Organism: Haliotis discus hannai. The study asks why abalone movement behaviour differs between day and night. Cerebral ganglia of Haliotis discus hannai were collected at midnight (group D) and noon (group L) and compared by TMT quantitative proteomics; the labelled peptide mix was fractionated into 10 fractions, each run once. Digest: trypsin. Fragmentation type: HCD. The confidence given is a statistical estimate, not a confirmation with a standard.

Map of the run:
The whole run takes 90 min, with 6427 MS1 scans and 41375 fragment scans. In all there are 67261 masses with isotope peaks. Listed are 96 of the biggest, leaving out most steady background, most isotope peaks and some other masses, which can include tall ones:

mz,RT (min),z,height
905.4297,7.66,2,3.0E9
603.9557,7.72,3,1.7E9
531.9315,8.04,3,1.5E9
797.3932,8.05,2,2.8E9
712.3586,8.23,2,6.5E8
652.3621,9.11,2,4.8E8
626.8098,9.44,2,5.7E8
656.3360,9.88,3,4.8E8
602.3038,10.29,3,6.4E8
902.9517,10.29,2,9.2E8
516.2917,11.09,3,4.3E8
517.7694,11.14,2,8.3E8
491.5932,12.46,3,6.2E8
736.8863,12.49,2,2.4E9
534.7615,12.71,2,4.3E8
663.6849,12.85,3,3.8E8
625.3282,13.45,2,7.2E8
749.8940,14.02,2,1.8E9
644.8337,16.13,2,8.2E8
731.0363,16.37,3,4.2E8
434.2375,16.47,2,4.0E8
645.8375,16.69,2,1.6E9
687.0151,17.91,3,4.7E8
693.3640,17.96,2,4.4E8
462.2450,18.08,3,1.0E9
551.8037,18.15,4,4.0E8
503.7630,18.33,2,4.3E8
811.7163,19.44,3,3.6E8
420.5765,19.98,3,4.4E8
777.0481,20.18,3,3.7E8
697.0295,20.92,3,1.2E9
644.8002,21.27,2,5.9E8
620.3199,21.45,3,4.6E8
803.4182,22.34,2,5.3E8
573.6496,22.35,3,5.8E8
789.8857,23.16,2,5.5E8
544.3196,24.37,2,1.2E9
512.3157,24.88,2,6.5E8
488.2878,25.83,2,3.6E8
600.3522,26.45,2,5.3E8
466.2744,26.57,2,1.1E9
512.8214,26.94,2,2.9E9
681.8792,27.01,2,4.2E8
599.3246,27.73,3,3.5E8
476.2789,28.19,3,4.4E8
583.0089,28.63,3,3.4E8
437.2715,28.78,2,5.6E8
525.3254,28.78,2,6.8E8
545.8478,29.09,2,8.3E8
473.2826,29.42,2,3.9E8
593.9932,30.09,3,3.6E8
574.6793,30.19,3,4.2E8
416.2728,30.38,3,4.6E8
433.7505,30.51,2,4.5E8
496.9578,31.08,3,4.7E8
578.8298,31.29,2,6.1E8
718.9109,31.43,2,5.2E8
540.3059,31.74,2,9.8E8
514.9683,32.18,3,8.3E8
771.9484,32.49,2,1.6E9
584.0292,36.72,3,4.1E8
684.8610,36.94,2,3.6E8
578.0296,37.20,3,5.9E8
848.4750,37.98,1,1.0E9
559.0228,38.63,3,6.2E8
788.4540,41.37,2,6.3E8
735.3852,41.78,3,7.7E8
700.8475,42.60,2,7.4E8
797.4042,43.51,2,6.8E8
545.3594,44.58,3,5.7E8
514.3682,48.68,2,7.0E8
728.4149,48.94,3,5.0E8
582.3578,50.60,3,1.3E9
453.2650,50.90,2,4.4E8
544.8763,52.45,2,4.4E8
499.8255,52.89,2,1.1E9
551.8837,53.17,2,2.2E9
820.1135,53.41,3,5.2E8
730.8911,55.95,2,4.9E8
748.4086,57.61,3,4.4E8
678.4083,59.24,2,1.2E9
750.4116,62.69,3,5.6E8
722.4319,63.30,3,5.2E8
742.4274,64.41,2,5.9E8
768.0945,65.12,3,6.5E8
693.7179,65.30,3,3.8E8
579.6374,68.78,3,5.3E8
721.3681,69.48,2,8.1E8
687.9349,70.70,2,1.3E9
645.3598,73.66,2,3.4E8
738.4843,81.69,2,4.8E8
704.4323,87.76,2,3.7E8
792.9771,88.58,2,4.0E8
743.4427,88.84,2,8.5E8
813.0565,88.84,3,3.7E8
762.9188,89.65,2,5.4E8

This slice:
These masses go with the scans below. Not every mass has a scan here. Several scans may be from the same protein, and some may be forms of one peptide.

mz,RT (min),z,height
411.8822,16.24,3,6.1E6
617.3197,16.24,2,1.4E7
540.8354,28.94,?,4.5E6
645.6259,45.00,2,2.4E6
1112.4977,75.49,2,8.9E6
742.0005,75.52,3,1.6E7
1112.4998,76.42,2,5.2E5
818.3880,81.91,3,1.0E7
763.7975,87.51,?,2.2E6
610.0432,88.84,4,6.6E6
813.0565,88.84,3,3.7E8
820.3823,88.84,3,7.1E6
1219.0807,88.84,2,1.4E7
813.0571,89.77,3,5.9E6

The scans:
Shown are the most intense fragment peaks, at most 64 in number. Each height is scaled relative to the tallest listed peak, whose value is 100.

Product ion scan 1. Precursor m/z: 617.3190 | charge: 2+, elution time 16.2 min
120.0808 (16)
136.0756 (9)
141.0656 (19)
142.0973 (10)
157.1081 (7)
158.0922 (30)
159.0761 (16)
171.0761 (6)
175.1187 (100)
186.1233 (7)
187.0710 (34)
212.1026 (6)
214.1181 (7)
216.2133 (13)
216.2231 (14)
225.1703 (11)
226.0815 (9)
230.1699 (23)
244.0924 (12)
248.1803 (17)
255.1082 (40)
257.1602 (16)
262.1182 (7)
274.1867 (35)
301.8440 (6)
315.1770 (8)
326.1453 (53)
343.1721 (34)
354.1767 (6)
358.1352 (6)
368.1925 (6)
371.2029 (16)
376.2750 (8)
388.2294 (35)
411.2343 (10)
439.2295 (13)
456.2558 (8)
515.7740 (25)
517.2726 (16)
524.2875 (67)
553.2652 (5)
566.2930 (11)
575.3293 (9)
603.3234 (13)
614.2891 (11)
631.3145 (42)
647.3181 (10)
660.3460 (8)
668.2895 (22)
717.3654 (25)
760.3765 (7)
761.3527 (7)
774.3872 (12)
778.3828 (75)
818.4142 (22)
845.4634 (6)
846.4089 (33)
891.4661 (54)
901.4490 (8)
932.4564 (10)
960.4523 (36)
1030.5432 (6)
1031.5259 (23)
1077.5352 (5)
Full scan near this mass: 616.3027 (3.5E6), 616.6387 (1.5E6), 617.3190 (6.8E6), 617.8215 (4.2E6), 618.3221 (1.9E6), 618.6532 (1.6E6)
Putative peptide: ADRLFNENVR
Confidence: firm
From: Paramyosin (A0A286QYA2, Haliotis discus)
Peak labels: y1 (175.1187), y6 (778.3828), y8^2 (524.2875), y7 (891.4661), b3-NH3 (326.1453), y5 (631.3145), b8 (960.4523), y2 (274.1867), y3 (388.2294), b3 (343.1721), b2 (187.0710), b7 (846.4089), y1-NH3 (158.0922), y8-NH3^2 (515.7740), b6 (717.3654), a7 (818.4142), y2-NH3 (257.1602), y3-NH3 (371.2029), a2 (159.0761), y4 (517.2726), F immonium (120.0808), b5 (603.3234), b4-NH3 (439.2295), internal-NE (244.0924), y5-NH3 (614.2891), a8 (932.4564), a5 (575.3293), internal-NE-H2O (226.0815), b4 (456.2558), a3 (315.1770), internal-NV-CO (186.1233), internal-FN (262.1182), internal-NV (214.1181), y1-H2O (157.1081), y6-H2O (760.3765), y6-NH3 (761.3527), internal-NEN (358.1352), y8-NH3 (1030.5432)

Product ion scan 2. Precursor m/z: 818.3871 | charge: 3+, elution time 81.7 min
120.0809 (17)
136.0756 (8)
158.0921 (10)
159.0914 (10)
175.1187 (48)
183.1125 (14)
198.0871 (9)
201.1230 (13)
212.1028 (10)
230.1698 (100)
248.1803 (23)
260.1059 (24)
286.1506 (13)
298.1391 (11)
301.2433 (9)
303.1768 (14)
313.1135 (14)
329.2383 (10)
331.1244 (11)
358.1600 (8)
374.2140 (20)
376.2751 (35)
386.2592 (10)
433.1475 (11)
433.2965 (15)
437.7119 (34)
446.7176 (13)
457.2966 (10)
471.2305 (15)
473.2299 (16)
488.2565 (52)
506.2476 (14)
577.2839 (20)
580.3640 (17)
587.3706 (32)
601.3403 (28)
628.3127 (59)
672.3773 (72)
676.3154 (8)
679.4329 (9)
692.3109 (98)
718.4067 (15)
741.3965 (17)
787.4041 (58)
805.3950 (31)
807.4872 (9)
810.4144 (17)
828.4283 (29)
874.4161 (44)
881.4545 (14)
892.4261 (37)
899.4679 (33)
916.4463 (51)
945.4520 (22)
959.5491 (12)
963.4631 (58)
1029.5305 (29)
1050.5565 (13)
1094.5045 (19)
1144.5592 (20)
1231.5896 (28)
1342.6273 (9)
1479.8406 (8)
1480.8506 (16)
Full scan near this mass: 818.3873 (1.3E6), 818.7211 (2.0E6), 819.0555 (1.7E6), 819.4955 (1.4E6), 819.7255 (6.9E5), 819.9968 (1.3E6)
Putative peptide: [TMT6plex]-M[Oxidation]EADISAMQSDLEDAINAQR
Confidence: firm
From: Paramyosin (A0A286QYA2, Haliotis discus)
Peak labels: tag ion (230.1698), b4 (692.3109), y6 (672.3773), b4-CH4SO (628.3127), b7 (963.4631), y7 (787.4041), y4 (488.2565), y8 (916.4463), y1 (175.1187), b6-H2O (874.4161), b6 (892.4261), b7-CH4SO (899.4679), b5 (805.3950), b6-CH4SO (828.4283), y9 (1029.5305), y5 (601.3403), y11 (1231.5896), internal-MQ (260.1059), b7-H2O (945.4520), y3 (374.2140), y10 (1144.5592), b3 (577.2839), b8 (1094.5045), b5-CH4SO (741.3965), y4-NH3 (471.2305), internal-IS-H2O (183.1125), b2 (506.2476), y2 (303.1768), internal-QSD-H2O (313.1135), y2-NH3 (286.1506), internal-IS (201.1230), internal-QSD (331.1244), y1-NH3 (158.0921), y12-NH3 (1342.6273), internal-DLE (358.1600)

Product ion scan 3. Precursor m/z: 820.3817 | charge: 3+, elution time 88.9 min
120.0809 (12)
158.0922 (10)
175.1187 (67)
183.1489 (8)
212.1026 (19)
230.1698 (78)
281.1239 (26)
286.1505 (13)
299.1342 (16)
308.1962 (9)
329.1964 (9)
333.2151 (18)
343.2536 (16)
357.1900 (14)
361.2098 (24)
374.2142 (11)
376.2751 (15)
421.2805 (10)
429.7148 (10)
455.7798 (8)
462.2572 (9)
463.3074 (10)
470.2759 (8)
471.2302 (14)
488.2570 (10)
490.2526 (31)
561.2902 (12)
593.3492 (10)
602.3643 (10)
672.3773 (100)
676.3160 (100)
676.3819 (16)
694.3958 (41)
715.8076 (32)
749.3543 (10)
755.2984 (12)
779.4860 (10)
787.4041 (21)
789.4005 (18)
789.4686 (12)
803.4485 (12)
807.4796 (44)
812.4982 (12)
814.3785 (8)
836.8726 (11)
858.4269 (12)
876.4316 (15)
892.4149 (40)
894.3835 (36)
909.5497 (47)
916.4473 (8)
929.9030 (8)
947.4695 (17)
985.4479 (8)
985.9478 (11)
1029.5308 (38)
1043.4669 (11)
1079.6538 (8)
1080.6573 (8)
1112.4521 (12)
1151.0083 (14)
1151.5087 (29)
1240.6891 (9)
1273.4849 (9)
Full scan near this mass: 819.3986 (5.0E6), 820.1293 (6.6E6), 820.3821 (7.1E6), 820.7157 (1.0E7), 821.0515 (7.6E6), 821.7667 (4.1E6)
Relative to scan 2, this peptide measures about 5.98 Da heavier. Shared peaks include scan 2's y1, y3, y4, y6, y7, y8 and y9.
Putative peptide: [TMT6plex]-MEADISAMQSDLEDAINAQR and a sodium ion in place of a proton (+21.982 Da), position not fixed by the fragments
Confidence: good
From: Paramyosin (A0A286QYA2, Haliotis discus)
Peak labels: b4 (676.3160), y6 (672.3773), tag ion (230.1698), y1 (175.1187), y16^2 (892.4149), y9 (1029.5308), b2 (490.2526), b1 (361.2098), y7 (787.4041), b5 (789.4005), a1 (333.2151), b7 (947.4695), b6 (876.4316), y4-NH3 (471.2302), y3-NH3 (357.1900), y2-NH3 (286.1505), b6-H2O (858.4269), b3 (561.2902), y3 (374.2142), y18^2 isotope (985.9478), y4 (488.2570), y1-NH3 (158.0922), a2 (462.2572), parent-H2O^3 (814.3785), y18^2 (985.4479), y8 (916.4473)

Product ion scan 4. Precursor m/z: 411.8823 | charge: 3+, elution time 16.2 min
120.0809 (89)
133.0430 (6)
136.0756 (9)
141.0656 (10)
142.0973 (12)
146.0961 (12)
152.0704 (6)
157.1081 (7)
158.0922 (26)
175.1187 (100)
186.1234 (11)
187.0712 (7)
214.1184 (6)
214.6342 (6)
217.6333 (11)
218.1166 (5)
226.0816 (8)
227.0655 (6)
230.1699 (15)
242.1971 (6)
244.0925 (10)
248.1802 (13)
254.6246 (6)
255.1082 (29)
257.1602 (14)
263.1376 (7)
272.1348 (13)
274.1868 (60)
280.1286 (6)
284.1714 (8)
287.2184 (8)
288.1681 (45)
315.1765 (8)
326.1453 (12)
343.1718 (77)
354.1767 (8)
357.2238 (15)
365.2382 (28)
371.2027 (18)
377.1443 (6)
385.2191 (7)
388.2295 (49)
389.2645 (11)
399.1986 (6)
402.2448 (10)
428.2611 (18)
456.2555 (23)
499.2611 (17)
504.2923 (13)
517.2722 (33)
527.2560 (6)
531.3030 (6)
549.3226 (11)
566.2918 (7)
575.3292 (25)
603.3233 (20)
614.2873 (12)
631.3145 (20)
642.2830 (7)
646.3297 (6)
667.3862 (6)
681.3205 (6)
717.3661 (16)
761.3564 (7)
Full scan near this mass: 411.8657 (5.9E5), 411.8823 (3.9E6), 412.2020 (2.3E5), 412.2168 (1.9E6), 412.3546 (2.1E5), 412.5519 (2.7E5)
The same neutral mass as scan 1, at another charge and at about the same time. Recurring here: that scan's b4, b5, b6, y1, y2, y3, y4 and y5.
Putative peptide: ADRLFNENVR
Confidence: firm
From: Paramyosin (A0A286QYA2, Haliotis discus)
Peak labels: y1 (175.1187), F immonium (120.0809), b3 (343.1718), y2 (274.1868), y3 (388.2295), y4 (517.2722), y1-NH3 (158.0922), a5 (575.3292), b4 (456.2555), b5 (603.3233), y5 (631.3145), y3-NH3 (371.2027), a4 (428.2611), y4-H2O (499.2611), b6 (717.3661), y2-NH3 (257.1602), internal-DR (272.1348), b3-NH3 (326.1453), y5-NH3 (614.2873), internal-NV-CO (186.1234), internal-NE (244.0925), internal-NE-H2O (226.0816), a3 (315.1765), y1-H2O (157.1081), internal-DRL (385.2191), y6-NH3 (761.3564), b2 (187.0712), internal-RLFN (531.3030), internal-NV (214.1184)

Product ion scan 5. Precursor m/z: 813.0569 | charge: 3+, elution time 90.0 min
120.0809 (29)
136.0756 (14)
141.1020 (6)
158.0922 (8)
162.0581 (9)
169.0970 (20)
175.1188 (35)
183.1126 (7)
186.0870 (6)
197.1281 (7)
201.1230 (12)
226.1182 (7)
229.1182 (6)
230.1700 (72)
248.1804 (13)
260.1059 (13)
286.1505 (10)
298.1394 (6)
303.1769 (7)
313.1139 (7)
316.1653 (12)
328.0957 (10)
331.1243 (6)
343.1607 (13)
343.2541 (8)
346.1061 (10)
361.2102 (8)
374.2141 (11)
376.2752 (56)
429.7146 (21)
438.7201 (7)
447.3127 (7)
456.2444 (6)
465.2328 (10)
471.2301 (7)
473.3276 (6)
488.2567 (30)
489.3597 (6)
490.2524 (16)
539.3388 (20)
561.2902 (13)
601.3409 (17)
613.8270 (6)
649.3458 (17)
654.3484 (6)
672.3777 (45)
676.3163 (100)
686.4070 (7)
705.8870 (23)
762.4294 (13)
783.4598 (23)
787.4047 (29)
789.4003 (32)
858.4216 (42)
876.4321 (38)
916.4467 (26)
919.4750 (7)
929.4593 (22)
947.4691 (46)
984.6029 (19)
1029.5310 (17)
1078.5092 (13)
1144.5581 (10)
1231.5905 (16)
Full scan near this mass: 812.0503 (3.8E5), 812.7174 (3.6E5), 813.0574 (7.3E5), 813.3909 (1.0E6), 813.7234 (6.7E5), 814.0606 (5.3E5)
Against scan 2, this peptide measures about 15.99 Da lighter. Recurring here: scan 2's y4, y5, y6, y7, y8, y9, y10 and y11. Moved by the same mass: scan 2's b2 to 490.2524, b3 to 561.2902, b4 to 676.3163, b5 to 789.4003, b6 to 876.4321.
Putative peptide: [TMT6plex]-MEADISAMQSDLEDAINAQR
Confidence: firm
From: Paramyosin (A0A286QYA2, Haliotis discus)
Peak labels: b4 (676.3163), tag ion (230.1700), b7 (947.4691), y6 (672.3777), b6-H2O (858.4216), b6 (876.4321), y1 (175.1188), b5 (789.4003), y4 (488.2567), y7 (787.4047), y8 (916.4467), b7-H2O (929.4593), y5 (601.3409), y9 (1029.5310), y11 (1231.5905), b2 (490.2524), b3 (561.2902), internal-MQ (260.1059), b8 (1078.5092), internal-IS (201.1230), y3 (374.2141), y10 (1144.5581), y2-NH3 (286.1505), y1-NH3 (158.0922), b1 (361.2102), a7 (919.4750), y4-NH3 (471.2301), internal-QSD-H2O (313.1139), y2 (303.1769), internal-IS-H2O (183.1126), internal-NA (186.0870), internal-QSD (331.1243), internal-DI (229.1182)

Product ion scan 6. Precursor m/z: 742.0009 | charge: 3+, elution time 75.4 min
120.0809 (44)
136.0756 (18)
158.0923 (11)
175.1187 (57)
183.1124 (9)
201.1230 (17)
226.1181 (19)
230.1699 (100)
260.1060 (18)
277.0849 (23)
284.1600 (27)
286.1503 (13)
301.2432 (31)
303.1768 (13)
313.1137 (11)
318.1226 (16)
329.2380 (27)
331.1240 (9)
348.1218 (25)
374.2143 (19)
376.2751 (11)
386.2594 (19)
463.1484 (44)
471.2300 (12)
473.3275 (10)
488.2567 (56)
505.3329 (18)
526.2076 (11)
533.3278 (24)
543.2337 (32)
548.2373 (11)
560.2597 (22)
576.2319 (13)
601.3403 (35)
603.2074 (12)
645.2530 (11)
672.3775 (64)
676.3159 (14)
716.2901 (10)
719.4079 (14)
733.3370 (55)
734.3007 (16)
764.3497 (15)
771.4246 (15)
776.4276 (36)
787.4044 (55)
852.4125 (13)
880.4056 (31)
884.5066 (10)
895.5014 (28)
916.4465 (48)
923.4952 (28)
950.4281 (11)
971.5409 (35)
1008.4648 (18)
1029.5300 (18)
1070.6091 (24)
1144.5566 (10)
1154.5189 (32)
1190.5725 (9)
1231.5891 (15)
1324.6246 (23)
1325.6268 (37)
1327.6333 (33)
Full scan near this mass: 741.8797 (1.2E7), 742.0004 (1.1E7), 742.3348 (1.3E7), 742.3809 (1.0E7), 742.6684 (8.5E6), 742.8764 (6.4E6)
Compared with scan 2, the neutral mass is about 229.16 Da lighter. Recurring here: scan 2's y4, y5, y6, y7, y8, y9, y10 and y11. Moved by the same mass: that scan's b2 to 277.0849, b3 to 348.1218, b4 to 463.1484, b5 to 576.2319, b7 to 734.3007.
Putative peptide: M[Oxidation]EADISAMQSDLEDAINAQR
Confidence: firm
From: Paramyosin (A0A286QYA2, Haliotis discus)
Peak labels: y6 (672.3775), y1 (175.1187), y4 (488.2567), y7 (787.4044), y8 (916.4465), b4 (463.1484), y5 (601.3403), b3 (348.1218), b2 (277.0849), y3 (374.2143), y9 (1029.5300), b7 (734.3007), y11 (1231.5891), b5 (576.2319), y2-NH3 (286.1503), y2 (303.1768), y4-NH3 (471.2300), internal-QSD-H2O (313.1137), y1-NH3 (158.0923), b6-H2O (645.2530), a5 (548.2373), b7-H2O (716.2901), y10 (1144.5566), internal-QSD (331.1240)

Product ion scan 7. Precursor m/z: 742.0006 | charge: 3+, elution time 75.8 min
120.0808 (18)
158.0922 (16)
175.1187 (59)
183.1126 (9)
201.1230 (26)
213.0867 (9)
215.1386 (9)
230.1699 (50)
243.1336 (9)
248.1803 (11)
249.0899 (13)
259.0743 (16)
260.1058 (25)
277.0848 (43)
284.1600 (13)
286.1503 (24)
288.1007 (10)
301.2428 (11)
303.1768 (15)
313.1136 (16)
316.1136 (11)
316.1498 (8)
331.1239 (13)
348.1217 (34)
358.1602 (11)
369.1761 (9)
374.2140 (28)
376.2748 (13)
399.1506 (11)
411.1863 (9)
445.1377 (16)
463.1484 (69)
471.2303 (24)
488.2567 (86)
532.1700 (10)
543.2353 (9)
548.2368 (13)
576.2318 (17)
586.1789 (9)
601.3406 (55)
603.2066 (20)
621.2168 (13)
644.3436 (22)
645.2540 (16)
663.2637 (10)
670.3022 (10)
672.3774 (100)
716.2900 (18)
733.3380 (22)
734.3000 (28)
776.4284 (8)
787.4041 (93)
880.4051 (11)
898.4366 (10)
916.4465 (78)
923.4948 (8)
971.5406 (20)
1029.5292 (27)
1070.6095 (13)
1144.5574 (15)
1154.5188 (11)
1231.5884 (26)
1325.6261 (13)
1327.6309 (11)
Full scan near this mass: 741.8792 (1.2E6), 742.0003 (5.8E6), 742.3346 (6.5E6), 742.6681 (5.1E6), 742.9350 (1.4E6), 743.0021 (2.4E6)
The same precursor as scan 6 and at about the same time. The peaks in common include scan 6's y4, y5, y6, y7, y8, y9, y10 and y11.
Putative peptide: M[Oxidation]EADISAMQSDLEDAINAQR
Confidence: firm
From: Paramyosin (A0A286QYA2, Haliotis discus)
Peak labels: y6 (672.3774), y7 (787.4041), y4 (488.2567), y8 (916.4465), b4 (463.1484), y1 (175.1187), y5 (601.3406), b2 (277.0848), b3 (348.1217), b7 (734.3000), y3 (374.2140), y9 (1029.5292), internal-IS (201.1230), y11 (1231.5884), internal-MQ (260.1058), y4-NH3 (471.2303), y2-NH3 (286.1503), b7-H2O (716.2900), b5 (576.2318), internal-QSD-H2O (313.1136), y1-NH3 (158.0922), b4-H2O (445.1377), b6-H2O (645.2540), b2-H2O (259.0743), y2 (303.1768), y10 (1144.5574), internal-QSD (331.1239), a5 (548.2368), a2 (249.0899), internal-DLE (358.1602), b4-CH4SO (399.1506), internal-EAD (316.1136), b6 (663.2637), y8-H2O (898.4366), b7-CH4SO (670.3022), internal-IS-H2O (183.1126), internal-LE-CO (215.1386), b2-CH4SO (213.0867), internal-LE (243.1336), internal-DIS (316.1498)

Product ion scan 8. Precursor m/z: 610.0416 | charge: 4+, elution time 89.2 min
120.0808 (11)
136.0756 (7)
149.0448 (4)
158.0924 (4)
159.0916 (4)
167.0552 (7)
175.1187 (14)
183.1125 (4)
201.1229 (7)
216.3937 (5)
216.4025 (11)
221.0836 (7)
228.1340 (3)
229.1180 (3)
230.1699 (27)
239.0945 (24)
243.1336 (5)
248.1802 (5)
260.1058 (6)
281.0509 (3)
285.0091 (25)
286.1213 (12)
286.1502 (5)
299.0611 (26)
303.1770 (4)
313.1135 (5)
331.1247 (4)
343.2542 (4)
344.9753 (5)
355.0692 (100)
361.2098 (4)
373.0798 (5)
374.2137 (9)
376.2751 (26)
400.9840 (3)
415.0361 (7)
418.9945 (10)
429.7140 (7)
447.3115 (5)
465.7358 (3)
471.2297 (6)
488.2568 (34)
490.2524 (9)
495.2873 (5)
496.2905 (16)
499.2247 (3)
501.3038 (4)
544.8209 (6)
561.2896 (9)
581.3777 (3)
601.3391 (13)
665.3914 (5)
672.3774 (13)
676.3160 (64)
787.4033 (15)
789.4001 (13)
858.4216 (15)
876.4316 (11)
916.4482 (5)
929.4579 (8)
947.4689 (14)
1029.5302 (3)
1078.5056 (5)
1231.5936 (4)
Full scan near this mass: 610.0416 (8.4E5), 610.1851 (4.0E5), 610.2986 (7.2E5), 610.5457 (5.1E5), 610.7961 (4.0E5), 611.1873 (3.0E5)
The same neutral mass as scan 5, at another charge. Shared peaks include that scan's y3, y4, y5, y6, y7, y8, y9 and y11.
Putative peptide: [TMT6plex]-MEADISAMQSDLEDAINAQR
Confidence: firm
From: Paramyosin (A0A286QYA2, Haliotis discus)
Peak labels: b4 (676.3160), y4 (488.2568), tag ion (230.1699), y7 (787.4033), b6-H2O (858.4216), y1 (175.1187), b7 (947.4689), b5 (789.4001), y5 (601.3391), y6 (672.3774), b6 (876.4316), b3 (561.2896), y3 (374.2137), b2 (490.2524), b7-H2O (929.4579), y4-NH3 (471.2297), y8 (916.4482), internal-QSD-H2O (313.1135), b8 (1078.5056), y2-NH3 (286.1502), b1 (361.2098), y1-NH3 (158.0924), y2 (303.1770), y11 (1231.5936), internal-QSD (331.1247), y9 (1029.5302)

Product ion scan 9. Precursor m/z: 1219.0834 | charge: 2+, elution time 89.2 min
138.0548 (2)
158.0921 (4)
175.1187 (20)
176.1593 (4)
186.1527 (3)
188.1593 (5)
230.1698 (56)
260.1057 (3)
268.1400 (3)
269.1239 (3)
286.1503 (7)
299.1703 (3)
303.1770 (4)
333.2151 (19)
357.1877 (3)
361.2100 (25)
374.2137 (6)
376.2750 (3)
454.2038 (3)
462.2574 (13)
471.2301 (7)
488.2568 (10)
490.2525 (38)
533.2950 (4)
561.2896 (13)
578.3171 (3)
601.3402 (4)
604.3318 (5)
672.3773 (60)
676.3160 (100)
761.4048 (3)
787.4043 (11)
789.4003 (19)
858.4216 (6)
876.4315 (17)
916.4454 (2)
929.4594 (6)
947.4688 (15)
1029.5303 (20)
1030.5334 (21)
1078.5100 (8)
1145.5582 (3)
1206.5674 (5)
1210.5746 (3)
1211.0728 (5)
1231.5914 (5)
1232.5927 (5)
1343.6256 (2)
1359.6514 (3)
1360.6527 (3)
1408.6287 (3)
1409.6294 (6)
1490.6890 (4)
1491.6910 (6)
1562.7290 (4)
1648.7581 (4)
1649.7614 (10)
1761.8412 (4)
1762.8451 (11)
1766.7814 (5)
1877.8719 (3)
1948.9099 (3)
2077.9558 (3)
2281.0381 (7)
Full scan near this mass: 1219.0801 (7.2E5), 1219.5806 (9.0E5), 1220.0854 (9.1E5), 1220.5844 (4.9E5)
The same neutral mass as scan 5, in a different charge state. Shared peaks include scan 5's y3, y4, y5, y6, y7, y8, y9 and y11.
Putative peptide: [TMT6plex]-MEADISAMQSDLEDAINAQR
Confidence: firm
From: Paramyosin (A0A286QYA2, Haliotis discus)
Peak labels: b4 (676.3160), y6 (672.3773), tag ion (230.1698), b2 (490.2525), b1 (361.2100), y9 isotope (1030.5334), y1 (175.1187), y9 (1029.5303), a1 (333.2151), b5 (789.4003), b6 (876.4315), b7 (947.4688), a2 (462.2574), b3 (561.2896), y7 (787.4043), y4 (488.2568), b8 (1078.5100), y4-NH3 (471.2301), y2-NH3 (286.1503), b6-H2O (858.4216), y13 isotope (1491.6910), y3 (374.2137), b7-H2O (929.4594), parent-NH3^2 isotope (1211.0728), y11 isotope (1232.5927), b9 (1206.5674), y11 (1231.5914), y15 (1648.7581), a3 (533.2950), y5 (601.3402), y1-NH3 (158.0921), y2 (303.1770), y16 (1761.8412), y13 (1490.6890), b11 (1408.6287), a5 (761.4048), y12 isotope (1360.6527), parent-NH3^2 (1210.5746), y3-NH3 (357.1877), internal-MQ (260.1057), internal-AIN (299.1703), y12 (1359.6514), y8 (916.4454)

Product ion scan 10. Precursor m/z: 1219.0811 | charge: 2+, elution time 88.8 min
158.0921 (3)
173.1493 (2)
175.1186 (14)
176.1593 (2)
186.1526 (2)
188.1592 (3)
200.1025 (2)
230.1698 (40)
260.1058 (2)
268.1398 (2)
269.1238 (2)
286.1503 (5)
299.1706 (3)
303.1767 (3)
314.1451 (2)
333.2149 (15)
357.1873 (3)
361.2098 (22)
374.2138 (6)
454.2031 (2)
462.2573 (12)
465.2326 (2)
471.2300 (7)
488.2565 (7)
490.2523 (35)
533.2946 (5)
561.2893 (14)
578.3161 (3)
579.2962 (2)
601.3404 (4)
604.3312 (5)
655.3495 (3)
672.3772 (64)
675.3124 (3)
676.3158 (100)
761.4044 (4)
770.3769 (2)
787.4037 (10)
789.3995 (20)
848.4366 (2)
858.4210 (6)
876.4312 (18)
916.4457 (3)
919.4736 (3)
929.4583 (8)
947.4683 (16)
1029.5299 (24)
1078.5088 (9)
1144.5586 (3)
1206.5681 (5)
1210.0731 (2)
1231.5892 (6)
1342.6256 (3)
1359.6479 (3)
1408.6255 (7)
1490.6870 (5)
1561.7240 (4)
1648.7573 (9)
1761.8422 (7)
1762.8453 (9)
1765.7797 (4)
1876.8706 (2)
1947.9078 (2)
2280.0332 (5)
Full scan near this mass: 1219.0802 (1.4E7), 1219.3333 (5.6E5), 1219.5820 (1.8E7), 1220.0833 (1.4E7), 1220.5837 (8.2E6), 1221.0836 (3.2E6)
The same neutral mass as scan 5, in a different charge state. The peaks in common include scan 5's y4, y5, y6, y7, y8, y9, y10 and y11.
Putative peptide: [TMT6plex]-MEADISAMQSDLEDAINAQR
Confidence: firm
From: Paramyosin (A0A286QYA2, Haliotis discus)
Peak labels: b4 (676.3158), y6 (672.3772), tag ion (230.1698), b2 (490.2523), y9 (1029.5299), b1 (361.2098), b5 (789.3995), b6 (876.4312), b7 (947.4683), a1 (333.2149), y1 (175.1186), b3 (561.2893), a2 (462.2573), y7 (787.4037), b8 (1078.5088), y16 isotope (1762.8453), y15 (1648.7573), b7-H2O (929.4583), y16 (1761.8422), y4 (488.2565), y4-NH3 (471.2300), b11 (1408.6255), b6-H2O (858.4210), y11 (1231.5892), y3 (374.2138), y2-NH3 (286.1503), b9 (1206.5681), y13 (1490.6870), a3 (533.2946), y5 (601.3404), a5 (761.4044), y14 (1561.7240), b14 (1765.7797), y2 (303.1767), y8 (916.4457), y12 (1359.6479), y1-NH3 (158.0921), internal-AIN (299.1706), y10 (1144.5586), y6-NH3 (655.3495), a7 (919.4736), y12-NH3 (1342.6256), y3-NH3 (357.1873), parent-H2O^2 (1210.0731), y18 (1947.9078), y17 (1876.8706), internal-AQ (200.1025), internal-MQ (260.1058), a6 (848.4366), y7-NH3 (770.3769), internal-NAQ (314.1451)

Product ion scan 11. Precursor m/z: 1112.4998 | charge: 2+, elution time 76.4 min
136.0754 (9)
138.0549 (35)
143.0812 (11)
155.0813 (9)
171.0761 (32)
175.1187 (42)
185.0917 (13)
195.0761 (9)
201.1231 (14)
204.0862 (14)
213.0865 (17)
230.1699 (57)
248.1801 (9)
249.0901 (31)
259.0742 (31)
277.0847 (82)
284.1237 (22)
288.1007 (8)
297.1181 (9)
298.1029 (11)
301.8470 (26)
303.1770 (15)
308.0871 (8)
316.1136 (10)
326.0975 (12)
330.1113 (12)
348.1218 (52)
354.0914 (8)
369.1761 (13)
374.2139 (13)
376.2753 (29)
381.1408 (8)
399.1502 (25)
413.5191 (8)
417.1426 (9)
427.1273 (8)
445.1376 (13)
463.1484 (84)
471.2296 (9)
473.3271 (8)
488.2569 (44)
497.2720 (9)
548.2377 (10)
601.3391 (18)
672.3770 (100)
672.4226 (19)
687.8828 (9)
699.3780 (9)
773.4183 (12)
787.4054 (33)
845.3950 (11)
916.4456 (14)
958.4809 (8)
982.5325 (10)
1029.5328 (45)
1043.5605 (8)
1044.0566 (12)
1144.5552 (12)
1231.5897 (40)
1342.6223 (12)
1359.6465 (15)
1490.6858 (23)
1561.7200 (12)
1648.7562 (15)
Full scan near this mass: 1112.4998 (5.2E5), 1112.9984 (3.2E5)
The same neutral mass as scan 6, at another charge. The peaks in common include that scan's y4, y5, y6, y7, y8, y9, y10 and y11.
Putative peptide: M[Oxidation]EADISAMQSDLEDAINAQR
Confidence: firm
From: Paramyosin (A0A286QYA2, Haliotis discus)
Peak labels: y6 (672.3770), b4 (463.1484), b2 (277.0847), b3 (348.1218), y9 (1029.5328), y4 (488.2569), y1 (175.1187), y11 (1231.5897), y7 (787.4054), b2-H2O (259.0742), a2 (249.0901), b4-CH4SO (399.1502), y13 (1490.6858), b3-CH4SO (284.1237), y5 (601.3391), b2-CH4SO (213.0865), y2 (303.1770), y15 (1648.7562), y12 (1359.6465), y8 (916.4456), internal-IS (201.1231), y3 (374.2139), b4-H2O (445.1376), y10 (1144.5552), y14 (1561.7200), b3-H2O (330.1113), y12-NH3 (1342.6223), internal-EAD-H2O (298.1029), internal-EAD (316.1136), y4-NH3 (471.2296)

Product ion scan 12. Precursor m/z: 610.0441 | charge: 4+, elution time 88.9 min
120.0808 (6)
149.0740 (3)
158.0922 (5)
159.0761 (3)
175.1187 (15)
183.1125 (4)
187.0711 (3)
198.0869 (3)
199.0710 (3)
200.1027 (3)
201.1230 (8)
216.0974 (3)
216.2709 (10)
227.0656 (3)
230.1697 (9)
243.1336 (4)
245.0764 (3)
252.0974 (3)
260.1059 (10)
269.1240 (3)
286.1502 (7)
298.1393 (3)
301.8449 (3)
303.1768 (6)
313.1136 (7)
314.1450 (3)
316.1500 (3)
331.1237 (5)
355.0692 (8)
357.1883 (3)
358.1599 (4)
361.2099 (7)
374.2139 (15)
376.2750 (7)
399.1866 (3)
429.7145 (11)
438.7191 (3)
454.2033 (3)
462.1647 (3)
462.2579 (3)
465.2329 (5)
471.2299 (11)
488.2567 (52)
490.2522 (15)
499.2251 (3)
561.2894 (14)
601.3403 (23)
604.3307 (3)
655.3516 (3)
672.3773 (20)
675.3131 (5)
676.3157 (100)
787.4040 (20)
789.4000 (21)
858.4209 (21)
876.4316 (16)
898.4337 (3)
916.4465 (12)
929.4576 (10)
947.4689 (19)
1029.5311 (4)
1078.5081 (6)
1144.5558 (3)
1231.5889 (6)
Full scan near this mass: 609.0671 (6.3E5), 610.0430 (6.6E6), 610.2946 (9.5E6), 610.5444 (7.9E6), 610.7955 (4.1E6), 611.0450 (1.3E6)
The same neutral mass as scan 10, at another charge and at about the same time. Recurring here: scan 10's y4, y5, y6, y7, y8, y9, y10 and y11.
Putative peptide: [TMT6plex]-MEADISAMQSDLEDAINAQR
Confidence: firm
From: Paramyosin (A0A286QYA2, Haliotis discus)
Peak labels: b4 (676.3157), y4 (488.2567), y5 (601.3403), b6-H2O (858.4209), b5 (789.4000), y6 (672.3773), y7 (787.4040), b7 (947.4689), b6 (876.4316), y1 (175.1187), y3 (374.2139), b2 (490.2522), b3 (561.2894), y8 (916.4465), y4-NH3 (471.2299), internal-MQ (260.1059), b7-H2O (929.4576), tag ion (230.1697), internal-IS (201.1230), y2-NH3 (286.1502), internal-QSD-H2O (313.1136), b1 (361.2099), b8 (1078.5081), y2 (303.1768), y11 (1231.5889), y1-NH3 (158.0922), internal-QSD (331.1237), internal-DLE (358.1599), internal-IS-H2O (183.1125), internal-LE (243.1336), y9 (1029.5311), internal-SA (159.0761), internal-MQSD (462.1647), internal-QS (216.0974), internal-NAQ (314.1450), a2 (462.2579), internal-ED-H2O (227.0656), internal-DIS (316.1500), y10 (1144.5558), internal-AD (187.0711), y3-NH3 (357.1883), y8-H2O (898.4337), internal-QS-H2O (198.0869), internal-DIS-H2O (298.1393), internal-ED (245.0764), internal-AQ (200.1027), y6-NH3 (655.3516)

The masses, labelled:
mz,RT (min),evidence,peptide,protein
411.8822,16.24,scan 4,ADRLFNENVR,Paramyosin (A0A286QYA2)
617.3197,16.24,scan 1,ADRLFNENVR,Paramyosin (A0A286QYA2)
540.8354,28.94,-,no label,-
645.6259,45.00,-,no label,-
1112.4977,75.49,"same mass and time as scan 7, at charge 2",M[Oxidation]EADISAMQSDLEDAINAQR,Paramyosin (A0A286QYA2)
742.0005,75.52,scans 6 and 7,M[Oxidation]EADISAMQSDLEDAINAQR,Paramyosin (A0A286QYA2)
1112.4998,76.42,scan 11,M[Oxidation]EADISAMQSDLEDAINAQR,Paramyosin (A0A286QYA2)
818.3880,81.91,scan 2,[TMT6plex]-M[Oxidation]EADISAMQSDLEDAINAQR,Paramyosin (A0A286QYA2)
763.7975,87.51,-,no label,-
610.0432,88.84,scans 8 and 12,[TMT6plex]-MEADISAMQSDLEDAINAQR,Paramyosin (A0A286QYA2)
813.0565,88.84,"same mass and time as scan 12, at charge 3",[TMT6plex]-MEADISAMQSDLEDAINAQR,Paramyosin (A0A286QYA2)
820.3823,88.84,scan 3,"[TMT6plex]-MEADISAMQSDLEDAINAQR plus a sodium ion in place of a proton (+21.982 Da), site not determined",Paramyosin (A0A286QYA2)
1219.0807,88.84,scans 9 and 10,[TMT6plex]-MEADISAMQSDLEDAINAQR,Paramyosin (A0A286QYA2)
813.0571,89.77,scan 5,[TMT6plex]-MEADISAMQSDLEDAINAQR,Paramyosin (A0A286QYA2)

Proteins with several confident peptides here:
- Scans 1, 2, 3, 4, 5, 6, 7, 8, 9, 10, 11 and 12: 2 peptides of Paramyosin (A0A286QYA2, Haliotis discus). These scans cover residues 653-672 and 678-687 of its 860 residues.